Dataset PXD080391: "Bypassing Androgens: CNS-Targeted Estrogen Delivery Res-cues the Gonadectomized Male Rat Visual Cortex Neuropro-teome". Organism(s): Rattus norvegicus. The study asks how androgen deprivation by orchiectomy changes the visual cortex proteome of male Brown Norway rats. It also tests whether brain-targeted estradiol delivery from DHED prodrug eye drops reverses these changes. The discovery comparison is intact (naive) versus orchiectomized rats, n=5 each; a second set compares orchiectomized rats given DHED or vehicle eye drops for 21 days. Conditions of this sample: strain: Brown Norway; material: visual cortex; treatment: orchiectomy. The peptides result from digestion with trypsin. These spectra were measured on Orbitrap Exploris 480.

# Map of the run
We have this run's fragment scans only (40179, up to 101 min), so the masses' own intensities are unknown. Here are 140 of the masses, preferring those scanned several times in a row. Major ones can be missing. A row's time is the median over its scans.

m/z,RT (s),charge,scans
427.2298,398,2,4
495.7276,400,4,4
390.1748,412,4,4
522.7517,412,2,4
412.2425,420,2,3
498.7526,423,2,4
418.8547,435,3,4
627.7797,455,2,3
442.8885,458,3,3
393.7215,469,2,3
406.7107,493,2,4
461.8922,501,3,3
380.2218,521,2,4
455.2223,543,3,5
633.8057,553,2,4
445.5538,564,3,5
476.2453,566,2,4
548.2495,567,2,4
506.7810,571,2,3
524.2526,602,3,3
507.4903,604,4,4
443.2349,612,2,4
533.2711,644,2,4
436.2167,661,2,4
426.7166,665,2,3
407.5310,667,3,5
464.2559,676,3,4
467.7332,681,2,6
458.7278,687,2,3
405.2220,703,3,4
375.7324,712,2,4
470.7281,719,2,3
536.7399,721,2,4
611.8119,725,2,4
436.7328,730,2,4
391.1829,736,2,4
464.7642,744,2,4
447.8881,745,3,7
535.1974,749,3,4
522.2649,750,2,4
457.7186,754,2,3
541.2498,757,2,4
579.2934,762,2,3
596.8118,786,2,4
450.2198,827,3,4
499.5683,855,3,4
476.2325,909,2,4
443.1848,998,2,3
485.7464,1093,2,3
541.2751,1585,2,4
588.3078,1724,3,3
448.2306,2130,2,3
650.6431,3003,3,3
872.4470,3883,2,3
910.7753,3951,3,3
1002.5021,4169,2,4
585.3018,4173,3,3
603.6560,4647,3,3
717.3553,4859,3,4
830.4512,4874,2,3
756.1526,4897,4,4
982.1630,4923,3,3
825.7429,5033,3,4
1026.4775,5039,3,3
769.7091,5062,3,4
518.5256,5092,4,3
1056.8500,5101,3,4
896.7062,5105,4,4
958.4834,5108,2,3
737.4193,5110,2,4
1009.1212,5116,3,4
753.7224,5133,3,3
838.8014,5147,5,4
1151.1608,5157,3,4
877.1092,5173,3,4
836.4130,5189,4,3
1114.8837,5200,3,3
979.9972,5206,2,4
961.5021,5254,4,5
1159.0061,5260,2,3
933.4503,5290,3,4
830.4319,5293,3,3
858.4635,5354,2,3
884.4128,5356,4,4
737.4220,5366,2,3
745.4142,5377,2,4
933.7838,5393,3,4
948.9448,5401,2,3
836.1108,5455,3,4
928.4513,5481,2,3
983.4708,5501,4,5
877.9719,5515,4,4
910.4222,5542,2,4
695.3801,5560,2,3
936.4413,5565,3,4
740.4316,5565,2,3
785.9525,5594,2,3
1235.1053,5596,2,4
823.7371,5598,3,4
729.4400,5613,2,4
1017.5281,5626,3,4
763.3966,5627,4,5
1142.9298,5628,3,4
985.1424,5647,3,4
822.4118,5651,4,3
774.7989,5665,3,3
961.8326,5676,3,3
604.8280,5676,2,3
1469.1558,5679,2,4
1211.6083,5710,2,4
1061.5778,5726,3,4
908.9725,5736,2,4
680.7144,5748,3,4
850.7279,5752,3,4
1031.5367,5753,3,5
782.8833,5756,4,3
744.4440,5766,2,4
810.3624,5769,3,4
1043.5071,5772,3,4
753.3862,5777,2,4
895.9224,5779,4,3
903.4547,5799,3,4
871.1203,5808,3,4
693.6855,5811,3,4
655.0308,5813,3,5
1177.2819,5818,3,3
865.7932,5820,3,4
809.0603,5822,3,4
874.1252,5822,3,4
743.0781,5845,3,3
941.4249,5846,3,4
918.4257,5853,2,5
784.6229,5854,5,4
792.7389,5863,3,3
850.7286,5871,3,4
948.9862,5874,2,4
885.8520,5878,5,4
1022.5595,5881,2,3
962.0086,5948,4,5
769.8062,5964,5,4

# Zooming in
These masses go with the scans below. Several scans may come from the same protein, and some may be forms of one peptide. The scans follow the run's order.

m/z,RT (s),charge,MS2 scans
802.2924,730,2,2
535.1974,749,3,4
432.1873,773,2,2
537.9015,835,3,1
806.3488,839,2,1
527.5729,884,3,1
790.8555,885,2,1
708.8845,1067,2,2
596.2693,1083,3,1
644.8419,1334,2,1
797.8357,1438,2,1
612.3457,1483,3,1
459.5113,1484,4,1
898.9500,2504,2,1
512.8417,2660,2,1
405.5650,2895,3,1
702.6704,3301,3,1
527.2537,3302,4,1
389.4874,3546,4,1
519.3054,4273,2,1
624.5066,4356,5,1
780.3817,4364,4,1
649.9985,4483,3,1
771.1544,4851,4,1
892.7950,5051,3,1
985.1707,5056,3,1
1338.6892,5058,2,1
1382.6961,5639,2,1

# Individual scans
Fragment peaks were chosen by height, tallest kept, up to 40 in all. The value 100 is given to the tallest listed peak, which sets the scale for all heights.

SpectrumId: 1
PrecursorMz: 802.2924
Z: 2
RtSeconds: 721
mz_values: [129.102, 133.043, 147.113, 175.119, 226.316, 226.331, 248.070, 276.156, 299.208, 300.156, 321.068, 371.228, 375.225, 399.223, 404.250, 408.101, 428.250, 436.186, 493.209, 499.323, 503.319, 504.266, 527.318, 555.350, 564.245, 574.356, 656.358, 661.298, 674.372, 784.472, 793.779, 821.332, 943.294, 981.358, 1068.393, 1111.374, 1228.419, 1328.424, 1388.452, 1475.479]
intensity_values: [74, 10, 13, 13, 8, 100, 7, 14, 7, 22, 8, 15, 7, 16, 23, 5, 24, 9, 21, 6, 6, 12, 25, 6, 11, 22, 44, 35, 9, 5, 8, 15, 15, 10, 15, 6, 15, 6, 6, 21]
Assignments:
129.102 y_1-H2O
133.043 C(cam) immonium
147.113 y_1
276.156 y_2
408.101 internal SC[+57.0215]C[+57.0215]
436.186 y_3
493.209 y_4
564.245 y_5
661.298 y_6
793.779 precursor-NH3(2+)
821.332 y_7
943.294 b_7
981.358 y_8
1068.393 y_9
1111.374 b_9
1228.419 y_10
1328.424 b_11
1388.452 y_11
1475.479 y_12
Putative peptide: KSC[+57.0215]C[+57.0215]SC[+57.0215]C[+57.0215]PAGC[+57.0215]EK
ID confidence: firm, 99%

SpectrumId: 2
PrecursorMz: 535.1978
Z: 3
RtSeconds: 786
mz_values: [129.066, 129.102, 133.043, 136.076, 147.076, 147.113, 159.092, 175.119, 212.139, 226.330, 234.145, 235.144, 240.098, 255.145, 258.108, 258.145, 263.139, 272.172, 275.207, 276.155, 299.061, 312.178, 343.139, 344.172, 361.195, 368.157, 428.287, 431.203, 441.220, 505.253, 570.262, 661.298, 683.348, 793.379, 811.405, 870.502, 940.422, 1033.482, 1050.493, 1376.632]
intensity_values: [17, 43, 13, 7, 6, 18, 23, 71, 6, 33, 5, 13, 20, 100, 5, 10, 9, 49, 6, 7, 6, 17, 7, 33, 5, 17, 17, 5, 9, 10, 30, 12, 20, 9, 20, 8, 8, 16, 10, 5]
The same neutral mass as scan 1, in a different charge state. Shared peaks include that scan's y_1, y_2 and y_6.
Assignments:
129.102 y_1-H2O
133.043 C(cam) immonium
147.113 y_1
258.145 y_2-H2O
276.155 y_2
661.298 y_6
Putative peptide: KSC[+57.0215]C[+57.0215]SC[+57.0215]C[+57.0215]PAGC[+57.0215]EK
ID confidence: good, 90%

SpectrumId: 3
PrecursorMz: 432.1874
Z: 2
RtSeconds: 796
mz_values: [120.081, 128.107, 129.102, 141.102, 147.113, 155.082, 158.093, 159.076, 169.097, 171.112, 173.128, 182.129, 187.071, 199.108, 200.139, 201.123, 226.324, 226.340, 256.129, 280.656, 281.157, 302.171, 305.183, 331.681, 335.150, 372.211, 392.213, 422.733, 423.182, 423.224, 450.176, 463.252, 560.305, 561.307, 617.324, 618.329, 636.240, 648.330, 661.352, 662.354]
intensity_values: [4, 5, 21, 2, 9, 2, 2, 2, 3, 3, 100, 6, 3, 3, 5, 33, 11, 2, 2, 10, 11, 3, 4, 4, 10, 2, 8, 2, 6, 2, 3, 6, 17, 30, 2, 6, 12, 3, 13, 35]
Assignments:
158.093 y_1-NH3
200.139 a_2
335.150 y_2
423.182 precursor-H2O(2+)
450.176 y_3
636.240 y_5
Putative peptide: QVGEDC[+57.0215]R
ID confidence: good, 90%
Probably mixed in: TVTPASSAK [z=2] - y_1 147.113, b_2 201.123, b_3 302.171, y_3 305.183, y_4 392.213, y_5 463.252, y_6 560.305, y_7 661.352

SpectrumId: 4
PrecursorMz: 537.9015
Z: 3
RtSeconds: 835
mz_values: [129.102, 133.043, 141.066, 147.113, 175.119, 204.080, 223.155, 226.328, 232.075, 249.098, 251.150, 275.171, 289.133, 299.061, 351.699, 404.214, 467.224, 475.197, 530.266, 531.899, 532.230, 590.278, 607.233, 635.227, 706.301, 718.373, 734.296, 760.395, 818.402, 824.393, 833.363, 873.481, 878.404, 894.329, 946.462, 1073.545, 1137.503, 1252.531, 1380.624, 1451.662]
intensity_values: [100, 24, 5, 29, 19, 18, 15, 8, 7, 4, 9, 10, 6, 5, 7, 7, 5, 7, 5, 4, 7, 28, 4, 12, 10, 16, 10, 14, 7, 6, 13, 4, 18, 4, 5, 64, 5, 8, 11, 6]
Assignments:
129.102 y_1-H2O
133.043 a_1
147.113 y_1
204.080 a_2
232.075 b_2
275.171 y_3
289.133 internal C[+57.0215]K
404.214 y_4
475.197 b_4
531.899 precursor-H2O(3+)
532.230 precursor-NH3(3+)
590.278 y_6
607.233 a_5
635.227 b_5
706.301 a_6
718.373 y_7
734.296 b_6
878.404 y_8
894.329 b_7
1137.503 y_10
1252.531 y_11
1380.624 y_12
1451.662 y_13
Putative peptide: C[+57.0215]AKDC[+57.0215]VC[+57.0215]KGEEGAK
ID confidence: firm, 99%

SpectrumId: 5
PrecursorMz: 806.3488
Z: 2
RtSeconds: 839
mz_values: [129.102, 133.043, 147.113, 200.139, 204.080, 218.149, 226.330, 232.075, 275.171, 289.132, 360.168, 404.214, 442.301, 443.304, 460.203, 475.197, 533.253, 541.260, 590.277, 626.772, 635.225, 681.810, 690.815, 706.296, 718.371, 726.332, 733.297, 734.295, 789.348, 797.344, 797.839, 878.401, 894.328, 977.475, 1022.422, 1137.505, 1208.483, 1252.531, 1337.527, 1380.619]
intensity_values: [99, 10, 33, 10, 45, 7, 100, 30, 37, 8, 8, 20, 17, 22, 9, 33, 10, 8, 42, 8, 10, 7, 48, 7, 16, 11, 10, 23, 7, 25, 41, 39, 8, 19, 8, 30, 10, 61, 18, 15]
The same neutral mass as scan 4, in a different charge state and at about the same time. Recurring here: scan 4's y_3, y_4, y_6, y_7, y_8, y_10, y_11 and y_12.
Assignments:
129.102 y_1-H2O
133.043 a_1
147.113 y_1
200.139 y_2-H2O
204.080 a_2
218.149 y_2
232.075 b_2
275.171 y_3
289.132 internal C[+57.0215]K
360.168 b_3
404.214 y_4
475.197 b_4
533.253 y_5
590.277 y_6
626.772 y_11(2+)
635.225 b_5
681.810 y_12-H2O(2+)
690.815 y_12(2+)
706.296 a_6
718.371 y_7
726.332 y_13(2+)
733.297 b_13(2+)
734.295 b_6
797.344 precursor-H2O(2+)
797.839 precursor-NH3(2+)
878.401 y_8
894.328 b_7
977.475 y_9
1022.422 b_8
1137.505 y_10
1208.483 b_10
1252.531 y_11
1337.527 b_11
1380.619 y_12
Putative peptide: C[+57.0215]AKDC[+57.0215]VC[+57.0215]KGEEGAK
ID confidence: firm, 99%

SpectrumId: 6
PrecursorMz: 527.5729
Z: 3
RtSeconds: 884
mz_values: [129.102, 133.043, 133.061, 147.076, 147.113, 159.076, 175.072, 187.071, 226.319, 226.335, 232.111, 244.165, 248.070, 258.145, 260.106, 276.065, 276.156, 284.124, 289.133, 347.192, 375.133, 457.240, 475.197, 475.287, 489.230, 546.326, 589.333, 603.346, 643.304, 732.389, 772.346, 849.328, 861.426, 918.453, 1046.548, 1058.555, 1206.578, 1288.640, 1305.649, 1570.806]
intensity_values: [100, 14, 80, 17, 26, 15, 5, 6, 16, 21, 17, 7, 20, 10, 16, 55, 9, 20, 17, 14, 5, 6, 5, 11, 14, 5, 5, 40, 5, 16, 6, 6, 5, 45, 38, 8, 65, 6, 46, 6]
Assignments:
129.102 y_1-H2O
133.043 C(cam) immonium
147.113 y_1
159.076 internal GE-CO
187.071 internal GE
232.111 internal C[+57.0215]V-CO
248.070 a_2
258.145 y_2-H2O
260.106 internal C[+57.0215]V
276.065 b_2
276.156 y_2
289.133 internal C[+57.0215]K
347.192 y_3
375.133 b_3
475.197 internal C[+57.0215]KGE
475.287 y_4
489.230 y_13(3+)
546.326 y_5
603.346 y_6
732.389 y_7
849.328 b_7
861.426 y_8
918.453 y_9
1046.548 y_10
1206.578 y_11
1305.649 y_12
Putative peptide: DC[+57.0215]VC[+57.0215]KGEEGAKAEK
ID confidence: firm, 99%

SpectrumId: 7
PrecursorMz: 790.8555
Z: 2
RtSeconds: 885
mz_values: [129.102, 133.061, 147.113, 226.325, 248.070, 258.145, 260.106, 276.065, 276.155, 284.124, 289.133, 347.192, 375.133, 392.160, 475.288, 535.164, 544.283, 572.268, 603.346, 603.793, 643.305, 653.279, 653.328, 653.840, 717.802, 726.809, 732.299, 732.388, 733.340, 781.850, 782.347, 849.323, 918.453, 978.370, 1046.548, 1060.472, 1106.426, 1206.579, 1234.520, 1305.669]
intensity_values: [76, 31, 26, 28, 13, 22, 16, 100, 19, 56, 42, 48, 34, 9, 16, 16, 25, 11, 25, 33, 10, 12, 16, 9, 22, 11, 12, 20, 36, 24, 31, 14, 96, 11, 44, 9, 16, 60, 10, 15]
Same neutral mass as scan 6, in a different charge state and at about the same time. Recurring here: that scan's y_2, y_3, y_4, y_6, y_7, y_9, y_10 and y_11.
Assignments:
129.102 y_1-H2O
147.113 y_1
248.070 a_2
258.145 y_2-H2O
260.106 internal C[+57.0215]V
276.065 b_2
276.155 y_2
289.133 internal C[+57.0215]K
347.192 y_3
375.133 b_3
475.288 y_4
535.164 b_4
603.346 y_6
603.793 y_11(2+)
653.279 b_12(2+)
653.328 y_12(2+)
717.802 b_13(2+)
732.388 y_7
733.340 y_13(2+)
781.850 precursor-H2O(2+)
782.347 precursor-NH3(2+)
849.323 b_7
918.453 y_9
978.370 b_8
1046.548 y_10
1106.426 b_10
1206.579 y_11
1234.520 b_11
Putative peptide: DC[+57.0215]VC[+57.0215]KGEEGAKAEK
ID confidence: firm, 99%

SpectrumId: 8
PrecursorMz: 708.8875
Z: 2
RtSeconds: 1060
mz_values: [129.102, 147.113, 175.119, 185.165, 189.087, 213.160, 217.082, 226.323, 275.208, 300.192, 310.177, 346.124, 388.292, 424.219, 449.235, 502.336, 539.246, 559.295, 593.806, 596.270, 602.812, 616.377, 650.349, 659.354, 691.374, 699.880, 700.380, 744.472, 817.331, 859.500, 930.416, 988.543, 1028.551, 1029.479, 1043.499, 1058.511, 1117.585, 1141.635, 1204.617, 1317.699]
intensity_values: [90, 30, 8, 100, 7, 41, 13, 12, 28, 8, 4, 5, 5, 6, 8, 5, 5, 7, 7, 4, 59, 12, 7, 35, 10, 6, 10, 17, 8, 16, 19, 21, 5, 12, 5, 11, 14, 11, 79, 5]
Assignments:
129.102 y_1-H2O
147.113 y_1
185.165 a_2
189.087 internal SE-CO
213.160 b_2
217.082 internal SE
275.208 y_2
300.192 b_3
346.124 internal SEE
388.292 y_3
502.336 y_4
559.295 y_9(2+)
593.806 y_10-H2O(2+)
602.812 y_10(2+)
616.377 y_5
650.349 y_11-H2O(2+)
659.354 y_11(2+)
699.880 precursor-H2O(2+)
700.380 precursor-NH3(2+)
744.472 y_6
859.500 y_7
988.543 y_8
1029.479 b_9
1117.585 y_9
1204.617 y_10
1317.699 y_11
Putative peptide: VLSEEDKNNIKK
ID confidence: firm, 99%

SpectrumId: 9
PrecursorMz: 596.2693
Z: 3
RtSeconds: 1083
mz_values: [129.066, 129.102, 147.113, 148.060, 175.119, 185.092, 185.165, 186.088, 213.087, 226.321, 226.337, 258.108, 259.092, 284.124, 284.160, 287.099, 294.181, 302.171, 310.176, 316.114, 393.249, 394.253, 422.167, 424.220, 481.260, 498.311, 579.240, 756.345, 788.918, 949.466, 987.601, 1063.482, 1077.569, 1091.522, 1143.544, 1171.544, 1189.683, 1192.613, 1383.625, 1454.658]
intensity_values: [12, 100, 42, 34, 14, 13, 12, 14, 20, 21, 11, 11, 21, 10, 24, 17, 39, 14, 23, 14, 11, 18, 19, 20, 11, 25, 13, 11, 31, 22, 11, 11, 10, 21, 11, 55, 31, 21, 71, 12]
Assignments:
148.060 y_1
258.108 y_2-H2O
259.092 y_2-NH3
284.124 b_3-NH3
316.114 y_3-NH3
756.345 b_15(2+)
1143.544 a_11
1171.544 b_11
1383.625 b_13
1454.658 b_14
Putative peptide: KGDDQNRQTGAPDAGQE
ID confidence: good, 90%

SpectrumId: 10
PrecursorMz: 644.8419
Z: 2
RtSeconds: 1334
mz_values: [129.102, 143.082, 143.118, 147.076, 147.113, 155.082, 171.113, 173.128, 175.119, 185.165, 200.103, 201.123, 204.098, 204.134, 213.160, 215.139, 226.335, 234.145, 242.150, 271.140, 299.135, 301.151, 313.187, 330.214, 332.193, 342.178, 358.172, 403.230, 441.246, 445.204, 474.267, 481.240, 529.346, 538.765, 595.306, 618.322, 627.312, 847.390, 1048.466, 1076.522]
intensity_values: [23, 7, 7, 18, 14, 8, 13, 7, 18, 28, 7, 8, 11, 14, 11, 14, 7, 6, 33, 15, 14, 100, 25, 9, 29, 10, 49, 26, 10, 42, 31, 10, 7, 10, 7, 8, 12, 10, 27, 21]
Compared with scan 8, this peptide measures about 128.09 Da lighter. Recurring here: that scan's b_2 and y_1. Moved by the same mass, divided by the ion's charge: that scan's y_10 to 1076.522 (y_9 here), y_10(2+) to 538.765 (y_9(2+) here), y_11(2+) to 595.306 (y_10(2+) here).
Assignments:
129.102 y_1-H2O
147.113 y_1
185.165 a_2
213.160 b_2
538.765 y_9(2+)
595.306 y_10(2+)
1076.522 y_9
Putative peptide: VLSEEDKNNIK
ID confidence: good, 90%

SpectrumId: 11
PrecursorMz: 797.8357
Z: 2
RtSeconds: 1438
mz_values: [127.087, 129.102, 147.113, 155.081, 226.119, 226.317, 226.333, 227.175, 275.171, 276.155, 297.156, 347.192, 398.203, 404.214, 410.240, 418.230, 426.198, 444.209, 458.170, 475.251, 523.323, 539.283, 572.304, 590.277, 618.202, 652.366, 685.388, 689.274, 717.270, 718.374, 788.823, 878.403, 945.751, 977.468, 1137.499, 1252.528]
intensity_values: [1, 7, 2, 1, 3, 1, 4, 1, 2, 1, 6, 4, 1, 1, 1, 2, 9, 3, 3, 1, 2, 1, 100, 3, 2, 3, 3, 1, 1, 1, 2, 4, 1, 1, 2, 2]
Against scan 4, the neutral mass is about 17.03 Da lighter. Recurring here: that scan's y_1, y_3, y_4, y_6, y_7, y_8, y_10 and y_11. Shifted by that mass: scan 4's b_4 to 458.170, b_5 to 618.202, b_6 to 717.270.
Assignments:
129.102 y_1-H2O
147.113 y_1
275.171 y_3
404.214 y_4
458.170 b_4
590.277 y_6
618.202 b_5
689.274 a_6
717.270 b_6
718.374 y_7
788.823 precursor-H2O(2+)
878.403 y_8
977.468 y_9
1137.499 y_10
1252.528 y_11
Putative peptide: C[+39.9949]AKDC[+57.0215]VC[+57.0215]KGEEGAK
ID confidence: fair, 70%

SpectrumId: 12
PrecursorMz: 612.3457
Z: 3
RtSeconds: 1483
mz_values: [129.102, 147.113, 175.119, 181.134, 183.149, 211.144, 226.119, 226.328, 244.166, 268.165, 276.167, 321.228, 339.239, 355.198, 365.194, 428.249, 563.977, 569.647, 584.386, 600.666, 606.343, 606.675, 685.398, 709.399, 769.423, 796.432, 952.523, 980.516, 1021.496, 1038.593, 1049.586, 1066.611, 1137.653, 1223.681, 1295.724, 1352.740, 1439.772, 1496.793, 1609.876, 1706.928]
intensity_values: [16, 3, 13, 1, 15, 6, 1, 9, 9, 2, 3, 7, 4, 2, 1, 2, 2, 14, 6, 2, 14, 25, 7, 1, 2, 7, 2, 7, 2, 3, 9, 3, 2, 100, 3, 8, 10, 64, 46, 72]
Assignments:
175.119 y_1
183.149 internal PL-CO
211.144 internal PL
226.119 internal PQ
268.165 internal PLG
321.228 b_3-H2O
339.239 b_3
355.198 internal PLGS
569.647 y_17(3+)
606.343 precursor-H2O(3+)
606.675 precursor-NH3(3+)
685.398 y_6
769.423 b_9
796.432 y_16-H2O(2+)
1049.586 y_9-NH3
1066.611 y_9
1137.653 y_10
1295.724 y_12
1352.740 y_13
1439.772 y_14
1496.793 y_15
1609.876 y_16
1706.928 y_17
Putative peptide: KPLGSGSAAPQRPIATQR
ID confidence: firm, 99%

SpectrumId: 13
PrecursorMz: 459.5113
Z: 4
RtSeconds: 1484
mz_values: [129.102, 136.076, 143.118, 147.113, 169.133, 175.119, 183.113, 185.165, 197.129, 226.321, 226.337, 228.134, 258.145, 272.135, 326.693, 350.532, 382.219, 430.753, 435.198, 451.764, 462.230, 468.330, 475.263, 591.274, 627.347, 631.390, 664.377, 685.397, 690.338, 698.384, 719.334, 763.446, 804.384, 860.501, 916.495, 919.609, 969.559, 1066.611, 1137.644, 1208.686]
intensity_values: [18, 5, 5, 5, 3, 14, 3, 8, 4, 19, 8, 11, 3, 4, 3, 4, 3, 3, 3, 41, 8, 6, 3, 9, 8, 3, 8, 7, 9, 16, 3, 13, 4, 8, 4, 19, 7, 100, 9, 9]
Same neutral mass as scan 12, at another charge and at about the same time. Recurring here: scan 12's y_1, y_6, y_9 and y_10.
Assignments:
175.119 y_1
258.145 internal LGS
382.219 internal PQR
475.263 y_4
627.347 b_7
685.397 y_6
698.384 b_8
969.559 y_8
1066.611 y_9
1137.644 y_10
1208.686 y_11
Putative peptide: KPLGSGSAAPQRPIATQR
ID confidence: good, 90%
Probably mixed in: RVLVYGGR [z=2] - b_4 468.330, b_5 631.390, y_6 664.377, y_7 763.446

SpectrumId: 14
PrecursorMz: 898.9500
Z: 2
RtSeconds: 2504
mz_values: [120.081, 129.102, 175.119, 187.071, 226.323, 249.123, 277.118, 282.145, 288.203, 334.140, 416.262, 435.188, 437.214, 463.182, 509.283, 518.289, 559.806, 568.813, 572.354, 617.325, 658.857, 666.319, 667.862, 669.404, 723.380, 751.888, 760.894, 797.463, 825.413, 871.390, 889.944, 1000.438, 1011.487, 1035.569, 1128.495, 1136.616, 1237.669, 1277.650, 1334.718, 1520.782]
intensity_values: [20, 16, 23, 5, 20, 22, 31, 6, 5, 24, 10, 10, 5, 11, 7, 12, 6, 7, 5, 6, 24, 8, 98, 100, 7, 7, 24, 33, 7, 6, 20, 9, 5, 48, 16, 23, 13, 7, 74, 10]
Assignments:
120.081 F immonium
175.119 y_1
187.071 internal EG
249.123 a_2
277.118 b_2
288.203 y_2
334.140 b_3
416.262 y_3
435.188 a_4
437.214 internal PTTH
463.182 b_4
509.283 y_9-H2O(2+)
518.289 y_9(2+)
559.806 y_10-H2O(2+)
568.813 y_10(2+)
572.354 y_5
658.857 y_12-H2O(2+)
666.319 internal PTTHTQ
667.862 y_12(2+)
669.404 y_6
723.380 y_13-H2O(2+)
751.888 y_14-H2O(2+)
760.894 y_14(2+)
797.463 y_7
825.413 y_15(2+)
889.944 precursor-H2O(2+)
1000.438 b_9
1035.569 y_9
1128.495 b_10
1136.616 y_10
1237.669 y_11
1334.718 y_12
1520.782 y_14
Putative peptide: FEGEPTTHTQPGVQLR
ID confidence: firm, 99%

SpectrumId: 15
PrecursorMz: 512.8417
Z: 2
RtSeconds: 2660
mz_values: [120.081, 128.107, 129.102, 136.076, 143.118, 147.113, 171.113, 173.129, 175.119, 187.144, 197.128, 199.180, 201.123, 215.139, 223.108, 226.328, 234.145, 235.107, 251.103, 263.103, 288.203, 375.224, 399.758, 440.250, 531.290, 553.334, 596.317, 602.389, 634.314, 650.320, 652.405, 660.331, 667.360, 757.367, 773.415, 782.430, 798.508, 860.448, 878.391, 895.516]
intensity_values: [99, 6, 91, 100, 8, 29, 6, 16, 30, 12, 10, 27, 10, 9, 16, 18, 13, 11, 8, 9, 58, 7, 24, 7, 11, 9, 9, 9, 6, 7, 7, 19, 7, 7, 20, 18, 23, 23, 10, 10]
Assignments:
129.102 y_1-H2O
147.113 y_1
199.180 a_2
399.758 y_7(2+)
602.389 y_5
798.508 y_7
Putative peptide: IIPVDKLVK
ID confidence: good, 90%

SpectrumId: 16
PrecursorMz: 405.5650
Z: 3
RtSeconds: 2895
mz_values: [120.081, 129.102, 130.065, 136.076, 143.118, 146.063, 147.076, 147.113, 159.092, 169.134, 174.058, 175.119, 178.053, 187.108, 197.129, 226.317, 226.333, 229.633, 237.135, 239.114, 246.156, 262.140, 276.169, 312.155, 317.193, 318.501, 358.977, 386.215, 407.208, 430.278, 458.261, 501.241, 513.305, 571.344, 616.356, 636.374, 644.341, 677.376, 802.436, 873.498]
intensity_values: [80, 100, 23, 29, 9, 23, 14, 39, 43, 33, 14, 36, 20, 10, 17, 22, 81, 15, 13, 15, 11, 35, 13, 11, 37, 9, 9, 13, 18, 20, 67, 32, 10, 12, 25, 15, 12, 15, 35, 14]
Assignments:
129.102 y_1-H2O
147.113 y_1
229.633 y_4(2+)
262.140 y_2
458.261 y_4
571.344 y_5
644.341 b_6
Putative peptide: MGVDKIIPVDK
ID confidence: good, 90%

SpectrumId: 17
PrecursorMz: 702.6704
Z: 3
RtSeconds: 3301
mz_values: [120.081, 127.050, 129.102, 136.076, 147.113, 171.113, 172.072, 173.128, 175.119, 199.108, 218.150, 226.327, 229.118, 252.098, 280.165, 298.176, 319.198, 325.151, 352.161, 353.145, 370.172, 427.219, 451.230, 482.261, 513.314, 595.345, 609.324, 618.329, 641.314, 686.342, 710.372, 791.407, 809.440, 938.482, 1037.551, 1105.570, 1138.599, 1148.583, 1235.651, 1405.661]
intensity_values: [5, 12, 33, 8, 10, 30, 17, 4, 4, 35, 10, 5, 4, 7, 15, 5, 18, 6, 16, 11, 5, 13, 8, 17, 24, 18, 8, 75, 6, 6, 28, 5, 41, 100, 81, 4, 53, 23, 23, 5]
Assignments:
120.081 F immonium
136.076 Y immonium
175.119 y_1
513.314 y_5
791.407 y_7
1105.570 y_10
Putative peptide: KFFDANYDGKEYDPVAAR
ID confidence: tentative, 60%

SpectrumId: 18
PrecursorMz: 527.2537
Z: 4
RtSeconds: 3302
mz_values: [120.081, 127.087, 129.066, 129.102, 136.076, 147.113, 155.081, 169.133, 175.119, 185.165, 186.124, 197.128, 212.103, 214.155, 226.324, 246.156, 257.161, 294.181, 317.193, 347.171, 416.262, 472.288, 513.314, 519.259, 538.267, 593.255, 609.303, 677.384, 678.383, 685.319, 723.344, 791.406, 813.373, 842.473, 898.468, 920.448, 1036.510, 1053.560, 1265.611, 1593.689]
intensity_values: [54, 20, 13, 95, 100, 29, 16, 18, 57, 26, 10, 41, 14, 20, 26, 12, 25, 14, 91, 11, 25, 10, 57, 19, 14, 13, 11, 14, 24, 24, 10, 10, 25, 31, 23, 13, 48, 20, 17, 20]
Assignments:
120.081 F immonium
136.076 Y immonium
169.133 internal PV-CO
175.119 y_1
186.124 internal GK
197.128 internal PV
246.156 y_2
257.161 y_5(2+)
317.193 y_3
416.262 y_4
513.314 y_5
538.267 b_4
609.303 b_5
723.344 b_6
791.406 y_7
920.448 y_8
1593.689 b_13
Putative peptide: KFFDANYDGKEYDPVAAR
ID confidence: firm, 99%

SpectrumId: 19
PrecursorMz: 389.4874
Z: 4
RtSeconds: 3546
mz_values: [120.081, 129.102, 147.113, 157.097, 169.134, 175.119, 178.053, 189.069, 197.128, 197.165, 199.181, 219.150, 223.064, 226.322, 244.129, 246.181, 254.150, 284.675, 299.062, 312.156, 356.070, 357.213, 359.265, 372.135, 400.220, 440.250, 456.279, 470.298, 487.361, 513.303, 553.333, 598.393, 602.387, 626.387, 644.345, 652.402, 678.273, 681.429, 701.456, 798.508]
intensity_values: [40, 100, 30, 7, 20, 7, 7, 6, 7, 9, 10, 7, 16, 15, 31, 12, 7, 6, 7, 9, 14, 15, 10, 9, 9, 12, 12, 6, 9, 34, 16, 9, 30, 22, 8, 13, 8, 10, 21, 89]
Against scan 16, this peptide measures about 340.25 Da heavier. Recurring here: that scan's b_6 and y_1. Moved by the same mass: that scan's y_2 to 602.387 (y_5 here), y_4 to 798.508 (y_7 here).
Assignments:
129.102 y_1-H2O
147.113 y_1
189.069 b_2
246.181 y_2
312.156 internal PVD
357.213 internal DKI
359.265 y_3
400.220 internal GVDK
440.250 internal PVDK
456.279 internal VDKI
470.298 internal DKII
487.361 y_4
553.333 internal PVDKL
602.387 y_5
644.345 b_6
652.402 internal PVDKLV
701.456 y_6
798.508 y_7
Putative peptide: MGVDKIIPVDKLVK
ID confidence: firm, 99%

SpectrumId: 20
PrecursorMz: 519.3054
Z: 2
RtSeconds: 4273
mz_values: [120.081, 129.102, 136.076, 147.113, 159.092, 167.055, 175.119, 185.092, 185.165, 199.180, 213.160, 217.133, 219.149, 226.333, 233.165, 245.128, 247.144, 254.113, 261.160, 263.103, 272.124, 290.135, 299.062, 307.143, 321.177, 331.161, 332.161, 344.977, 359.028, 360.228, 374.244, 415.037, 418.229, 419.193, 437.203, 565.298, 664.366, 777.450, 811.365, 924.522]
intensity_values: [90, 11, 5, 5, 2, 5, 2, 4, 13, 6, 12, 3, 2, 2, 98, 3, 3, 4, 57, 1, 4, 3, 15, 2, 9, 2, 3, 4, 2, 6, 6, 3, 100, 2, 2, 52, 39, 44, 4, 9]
Assignments:
120.081 F immonium
129.102 y_1-H2O
147.113 y_1
185.092 internal PS
185.165 internal IV-CO
213.160 internal IV
217.133 internal FP-CO
219.149 internal VF-CO
233.165 a_2
245.128 internal FP
247.144 internal VF
254.113 internal PSS-H2O
261.160 b_2
272.124 internal PSS
321.177 y_3
332.161 internal FPS
360.228 internal FIV
374.244 b_3
418.229 y_4
419.193 internal FPSS
565.298 y_5
664.366 y_6
777.450 y_7
924.522 y_8
Putative peptide: LFIVFPSSK
ID confidence: firm, 99%

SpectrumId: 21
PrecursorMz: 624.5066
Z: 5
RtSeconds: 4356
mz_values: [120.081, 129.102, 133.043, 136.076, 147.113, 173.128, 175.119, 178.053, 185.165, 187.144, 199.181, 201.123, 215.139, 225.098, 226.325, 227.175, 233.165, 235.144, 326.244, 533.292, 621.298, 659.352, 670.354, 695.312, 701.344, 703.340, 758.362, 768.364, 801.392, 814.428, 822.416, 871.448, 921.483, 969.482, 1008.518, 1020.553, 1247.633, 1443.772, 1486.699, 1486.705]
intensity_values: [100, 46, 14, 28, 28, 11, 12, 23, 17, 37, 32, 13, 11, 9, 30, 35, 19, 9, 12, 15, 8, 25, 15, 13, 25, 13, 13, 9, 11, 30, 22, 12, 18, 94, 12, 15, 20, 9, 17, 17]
Assignments:
120.081 F immonium
129.102 y_1-H2O
133.043 C(cam) immonium
147.113 y_1
233.165 a_2
326.244 internal LLV
533.292 y_5
670.354 y_6
758.362 b_6
801.392 y_7
871.448 b_7
969.482 y_9
1486.699 y_14
1486.705 b_27(2+)
Putative peptide: FLSHC[+57.0215]LLVTLASH[+15.9949]HPGDFTPAMHASLDK
ID confidence: tentative, 40%
Next best: FLSHC[+57.0215]LLVTLASHH[+15.9949]PGDFTPAMHASLDK, tentative, 40%; FLSHC[+57.0215]LLVTLASHHP[+15.9949]GDFTPAMHASLDK, speculative, 15%
The doubt is over which residue is modified.

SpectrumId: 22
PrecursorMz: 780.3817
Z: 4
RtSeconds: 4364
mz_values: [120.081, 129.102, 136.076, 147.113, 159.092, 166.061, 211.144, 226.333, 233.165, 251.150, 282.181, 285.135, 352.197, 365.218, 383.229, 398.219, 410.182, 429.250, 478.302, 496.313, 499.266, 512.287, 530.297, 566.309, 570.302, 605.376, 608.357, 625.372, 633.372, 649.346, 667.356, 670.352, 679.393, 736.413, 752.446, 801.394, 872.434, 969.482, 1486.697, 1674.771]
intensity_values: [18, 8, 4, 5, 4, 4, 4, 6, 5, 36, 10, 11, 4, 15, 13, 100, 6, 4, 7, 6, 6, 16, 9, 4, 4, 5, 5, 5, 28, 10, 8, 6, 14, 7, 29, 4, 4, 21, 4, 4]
Assignments:
120.081 F immonium
129.102 y_1-H2O
147.113 y_1
233.165 a_2
499.266 b_13(3+)
670.352 y_6
801.394 y_7
872.434 y_8
969.482 y_9
1486.697 y_14
Putative peptide: FLSH[+15.9949]C[+57.0215]LLVTLASHHPGDFTPAMHASLDK
ID confidence: speculative, 25%
Next best: FLSHC[+57.0215]LLVTLASH[+15.9949]HPGDFTPAMHASLDK, speculative, 25%; FLSHC[+57.0215]LLVTLASHH[+15.9949]PGDFTPAMHASLDK, speculative, 25%; FLSHC[+57.0215]LLVTLASHHP[+15.9949]GDFTPAMHASLDK, speculative, 10%
The doubt is over which residue is modified.

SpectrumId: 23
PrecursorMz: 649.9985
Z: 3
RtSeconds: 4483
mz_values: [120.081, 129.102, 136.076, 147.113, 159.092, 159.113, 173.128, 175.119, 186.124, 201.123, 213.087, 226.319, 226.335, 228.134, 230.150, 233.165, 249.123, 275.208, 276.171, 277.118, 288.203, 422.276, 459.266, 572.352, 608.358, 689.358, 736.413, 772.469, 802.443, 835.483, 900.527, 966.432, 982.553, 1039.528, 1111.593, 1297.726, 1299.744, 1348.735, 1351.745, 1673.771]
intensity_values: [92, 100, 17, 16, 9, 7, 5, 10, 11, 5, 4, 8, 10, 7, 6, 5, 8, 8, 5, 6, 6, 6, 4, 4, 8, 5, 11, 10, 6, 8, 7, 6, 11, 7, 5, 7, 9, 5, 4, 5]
Assignments:
120.081 F immonium
129.102 y_1-H2O
147.113 y_1
159.092 W immonium
186.124 b_2
228.134 internal VQ
249.123 internal FE-CO
275.208 y_2
276.171 internal KF
277.118 internal FE
422.276 y_3
608.358 y_4
736.413 y_5
835.483 y_6
966.432 b_8
982.553 y_7
1111.593 y_8
1673.771 b_13
Putative peptide: GKFQDNFEFVQWFKK
ID confidence: firm, 99%

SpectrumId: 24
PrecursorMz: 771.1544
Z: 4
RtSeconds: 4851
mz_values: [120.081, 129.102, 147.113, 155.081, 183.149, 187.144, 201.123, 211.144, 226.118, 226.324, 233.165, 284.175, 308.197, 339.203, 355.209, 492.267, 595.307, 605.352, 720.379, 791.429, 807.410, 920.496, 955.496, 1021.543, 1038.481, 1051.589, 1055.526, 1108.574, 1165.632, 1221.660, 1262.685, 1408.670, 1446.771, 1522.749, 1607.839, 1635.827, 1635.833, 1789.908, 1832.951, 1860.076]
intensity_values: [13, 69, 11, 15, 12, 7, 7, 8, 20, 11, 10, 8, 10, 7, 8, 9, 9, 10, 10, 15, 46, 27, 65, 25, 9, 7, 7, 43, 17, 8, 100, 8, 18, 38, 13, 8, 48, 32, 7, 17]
Assignments:
129.102 y_1-H2O
147.113 y_1
155.081 internal PG
201.123 internal LS
211.144 b_2-NH3
226.118 internal PGA
284.175 y_2
339.203 internal LPGA
355.209 y_3
492.267 y_4
605.352 y_5
720.379 y_6
807.410 y_7
920.496 y_8
1021.543 y_9
1055.526 y_20-NH3(2+)
1108.574 y_10
1221.660 y_11
1446.771 y_14
1522.749 b_15
1607.839 a_16
1635.833 b_16
1789.908 b_18
Putative peptide: KVADALTNAASHLDDLPGALSTLSDLHAHK
ID confidence: good, 90%
Probably mixed in: FIPLSEPAPVPPIPNEQQLAR [z=3] - y_8 955.496, b_10 1051.589, y_10 1165.632, y_11 1262.685

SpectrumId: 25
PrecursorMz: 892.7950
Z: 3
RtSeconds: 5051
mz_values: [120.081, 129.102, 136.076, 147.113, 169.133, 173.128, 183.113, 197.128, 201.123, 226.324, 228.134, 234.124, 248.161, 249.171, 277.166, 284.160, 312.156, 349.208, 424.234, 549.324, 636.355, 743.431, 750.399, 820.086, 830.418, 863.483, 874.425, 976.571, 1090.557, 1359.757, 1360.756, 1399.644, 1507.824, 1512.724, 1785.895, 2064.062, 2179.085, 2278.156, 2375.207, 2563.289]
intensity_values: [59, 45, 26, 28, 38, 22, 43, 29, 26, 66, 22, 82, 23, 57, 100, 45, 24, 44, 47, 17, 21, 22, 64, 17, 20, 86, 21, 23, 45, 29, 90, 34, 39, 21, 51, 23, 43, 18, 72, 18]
Assignments:
129.102 y_1-H2O
147.113 y_1
173.128 a_2
183.113 b_2-H2O
201.123 b_2
248.161 y_2
284.160 b_3-H2O
312.156 internal PVD
349.208 y_3
549.324 y_5
636.355 y_6
750.399 y_7
863.483 y_8
976.571 y_9
2064.062 y_18
2179.085 y_19
2278.156 y_20
2375.207 y_21
2563.289 y_23
Putative peptide: ISTPVDVNNRDMMLNIINSSITTK
ID confidence: firm, 99%

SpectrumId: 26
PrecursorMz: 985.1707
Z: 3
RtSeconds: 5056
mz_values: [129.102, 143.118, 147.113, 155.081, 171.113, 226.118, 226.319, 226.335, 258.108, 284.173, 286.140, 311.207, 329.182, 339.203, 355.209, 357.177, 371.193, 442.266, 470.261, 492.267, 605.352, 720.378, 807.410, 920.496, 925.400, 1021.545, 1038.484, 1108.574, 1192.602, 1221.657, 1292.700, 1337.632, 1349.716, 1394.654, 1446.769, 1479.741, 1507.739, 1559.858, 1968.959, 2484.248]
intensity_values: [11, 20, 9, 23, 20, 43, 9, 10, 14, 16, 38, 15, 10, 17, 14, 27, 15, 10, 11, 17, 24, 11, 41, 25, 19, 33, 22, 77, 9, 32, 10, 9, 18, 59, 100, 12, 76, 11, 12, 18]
Against scan 24, the neutral mass is about 128.10 Da lighter. Recurring here: scan 24's y_5, y_6, y_7, y_8, y_9, y_10, y_11 and y_14. Shifted by that mass: scan 24's b_15 to 1394.654 (b_14 here), b_16 to 1507.739 (b_15 here).
Assignments:
129.102 y_1-H2O
143.118 a_2
147.113 y_1
155.081 internal PG
171.113 b_2
226.118 internal PGA
258.108 internal ADA
284.173 y_2
286.140 b_3
329.182 a_4
339.203 internal LPGA
355.209 y_3
357.177 b_4
371.193 internal ADAL
442.266 a_5
470.261 b_5
492.267 y_4
605.352 y_5
720.378 y_6
807.410 y_7
920.496 y_8
1021.545 y_9
1108.574 y_10
1221.657 y_11
1292.700 y_12
1349.716 y_13
1394.654 b_14
1446.769 y_14
1479.741 a_15
1507.739 b_15
1559.858 y_15
2484.248 y_24
Putative peptide: VADALTNAASHLDDLPGALSTLSDLHAHK
ID confidence: firm, 99%

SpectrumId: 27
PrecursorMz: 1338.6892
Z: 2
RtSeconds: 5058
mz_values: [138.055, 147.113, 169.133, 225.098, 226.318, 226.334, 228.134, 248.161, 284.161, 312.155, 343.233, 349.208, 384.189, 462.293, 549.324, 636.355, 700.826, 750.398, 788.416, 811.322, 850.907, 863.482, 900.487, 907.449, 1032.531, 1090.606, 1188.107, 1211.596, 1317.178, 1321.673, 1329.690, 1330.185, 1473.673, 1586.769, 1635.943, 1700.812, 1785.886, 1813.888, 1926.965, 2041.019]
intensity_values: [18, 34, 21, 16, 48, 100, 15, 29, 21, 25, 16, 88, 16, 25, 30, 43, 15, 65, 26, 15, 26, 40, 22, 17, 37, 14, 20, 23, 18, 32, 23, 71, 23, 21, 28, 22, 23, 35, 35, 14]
Same neutral mass as scan 25, at another charge and at about the same time. Recurring here: that scan's y_1, y_2, y_3, y_5, y_6, y_7 and y_8.
Assignments:
147.113 y_1
228.134 internal LN
248.161 y_2
284.161 b_3-H2O
312.155 internal PVD
349.208 y_3
462.293 y_4
549.324 y_5
636.355 y_6
750.398 y_7
850.907 b_15(2+)
863.482 y_8
907.449 b_16(2+)
1032.531 y_18(2+)
1090.606 y_10
1188.107 y_21(2+)
1211.596 b_11
1329.690 precursor-H2O(2+)
1330.185 precursor-NH3(2+)
1473.673 b_13
1586.769 b_14
1700.812 b_15
1785.886 a_16
1813.888 b_16
1926.965 b_17
2041.019 b_18
Putative peptide: ISTPVDVNNRDMMLNIINSSITTK
ID confidence: firm, 99%

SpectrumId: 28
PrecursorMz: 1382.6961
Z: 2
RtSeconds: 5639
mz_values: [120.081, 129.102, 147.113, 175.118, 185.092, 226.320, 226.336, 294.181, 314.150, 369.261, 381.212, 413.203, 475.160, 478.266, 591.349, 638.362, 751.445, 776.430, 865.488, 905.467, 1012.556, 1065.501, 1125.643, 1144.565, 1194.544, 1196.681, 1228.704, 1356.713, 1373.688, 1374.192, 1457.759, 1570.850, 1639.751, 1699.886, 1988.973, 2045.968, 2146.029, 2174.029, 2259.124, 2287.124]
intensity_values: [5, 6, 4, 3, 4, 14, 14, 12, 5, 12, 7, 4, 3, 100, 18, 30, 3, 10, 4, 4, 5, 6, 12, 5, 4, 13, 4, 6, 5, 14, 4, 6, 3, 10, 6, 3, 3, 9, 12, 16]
Assignments:
120.081 F immonium
129.102 y_1-H2O
147.113 y_1
185.092 internal PS
294.181 y_2
369.261 b_3
381.212 y_3
475.160 internal C[+57.0215]EGQ
478.266 y_4
591.349 y_5
638.362 b_6
751.445 b_7
776.430 y_7
865.488 b_8
905.467 y_8
1012.556 b_9
1065.501 y_9
1125.643 b_10
1194.544 y_10
1196.681 b_11
1356.713 b_12
1373.688 precursor-H2O(2+)
1374.192 precursor-NH3(2+)
1457.759 b_13
1570.850 b_14
1639.751 y_14
1699.886 b_15
1988.973 b_17
2045.968 b_18
2146.029 a_19
2174.029 b_19
2259.124 a_20
2287.124 b_20
Putative peptide: LVRPGDINFLAC[+57.0215]TLEC[+57.0215]EGQLPSFK
ID confidence: firm, 99%

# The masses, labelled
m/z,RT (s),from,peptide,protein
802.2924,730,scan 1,KSC[+57.0215]C[+57.0215]SC[+57.0215]C[+57.0215]PAGC[+57.0215]EK,Mt3
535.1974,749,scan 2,KSC[+57.0215]C[+57.0215]SC[+57.0215]C[+57.0215]PAGC[+57.0215]EK,Mt3
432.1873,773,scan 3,QVGEDC[+57.0215]R,Septin6
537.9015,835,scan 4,C[+57.0215]AKDC[+57.0215]VC[+57.0215]KGEEGAK,Mt3
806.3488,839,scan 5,C[+57.0215]AKDC[+57.0215]VC[+57.0215]KGEEGAK,Mt3
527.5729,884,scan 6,DC[+57.0215]VC[+57.0215]KGEEGAKAEK,Mt3
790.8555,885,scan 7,DC[+57.0215]VC[+57.0215]KGEEGAKAEK,Mt3
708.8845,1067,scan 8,VLSEEDKNNIKK,Hba-a3
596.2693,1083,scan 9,KGDDQNRQTGAPDAGQE,Cct3
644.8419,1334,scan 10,VLSEEDKNNIK,Hba-a3
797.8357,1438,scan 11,C[+39.9949]AKDC[+57.0215]VC[+57.0215]KGEEGAK (uncertain),"Mt3, if the peptide is right"
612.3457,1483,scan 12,KPLGSGSAAPQRPIATQR,Mapre1
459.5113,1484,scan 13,KPLGSGSAAPQRPIATQR,Mapre1
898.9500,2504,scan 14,FEGEPTTHTQPGVQLR,Septin6
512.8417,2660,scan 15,IIPVDKLVK,Mapre1
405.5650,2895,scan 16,MGVDKIIPVDK,Mapre1
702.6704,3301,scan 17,KFFDANYDGKEYDPVAAR (uncertain),"Mapre1, if the peptide is right"
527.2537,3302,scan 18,KFFDANYDGKEYDPVAAR,Mapre1
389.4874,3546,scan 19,MGVDKIIPVDKLVK,Mapre1
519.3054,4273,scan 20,LFIVFPSSK,Hba-a3
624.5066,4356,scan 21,FLSHC[+57.0215]LLVTLASH[+15.9949]HPGDFTPAMHASLDK (site uncertain),Hba-a3
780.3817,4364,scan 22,FLSH[+15.9949]C[+57.0215]LLVTLASHHPGDFTPAMHASLDK (site uncertain),Hba-a3
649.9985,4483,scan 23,GKFQDNFEFVQWFKK,Mapre1
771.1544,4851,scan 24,KVADALTNAASHLDDLPGALSTLSDLHAHK,Hba-a3
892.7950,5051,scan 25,ISTPVDVNNRDMMLNIINSSITTK,Cct3
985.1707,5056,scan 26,VADALTNAASHLDDLPGALSTLSDLHAHK,Hba-a3
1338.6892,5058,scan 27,ISTPVDVNNRDMMLNIINSSITTK,Cct3
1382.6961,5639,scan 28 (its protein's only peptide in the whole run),LVRPGDINFLAC[+57.0215]TLEC[+57.0215]EGQLPSFK,Penk (rests on one peptide)

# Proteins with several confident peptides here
- Scans 1, 2, 4, 5, 6 and 7: 3 peptides of Metallothionein-3 (Mt3, P37361). These scans cover residues 32-61 of its 66 residues. Scan 11 may belong here too.
- Scans 3 and 14: 2 peptides of Septin (Septin6, A0A8I6AA08). These scans cover residues 9-15 and 67-82 of its 448 residues.
- Scans 8, 10, 20, 21, 22, 24 and 26: 6 peptides of Alpha globin (Hba-a3, A0A9K3Y8D0). These scans cover residues 2-13, 33-41, 62-91 and 101-128 of its 142 residues.
- Scans 9, 25 and 27: 2 peptides of T-complex protein 1 subunit gamma (Cct3, Q6P502). These scans cover residues 140-163 and 529-545 of its 545 residues.
- Scans 12, 13, 15, 16, 18, 19 and 23: 6 peptides of Microtubule-associated protein RP/EB family member 1 (Mapre1, Q66HR2). These scans cover residues 85-130 and 151-168 of its 268 residues. Scan 17 may belong here too.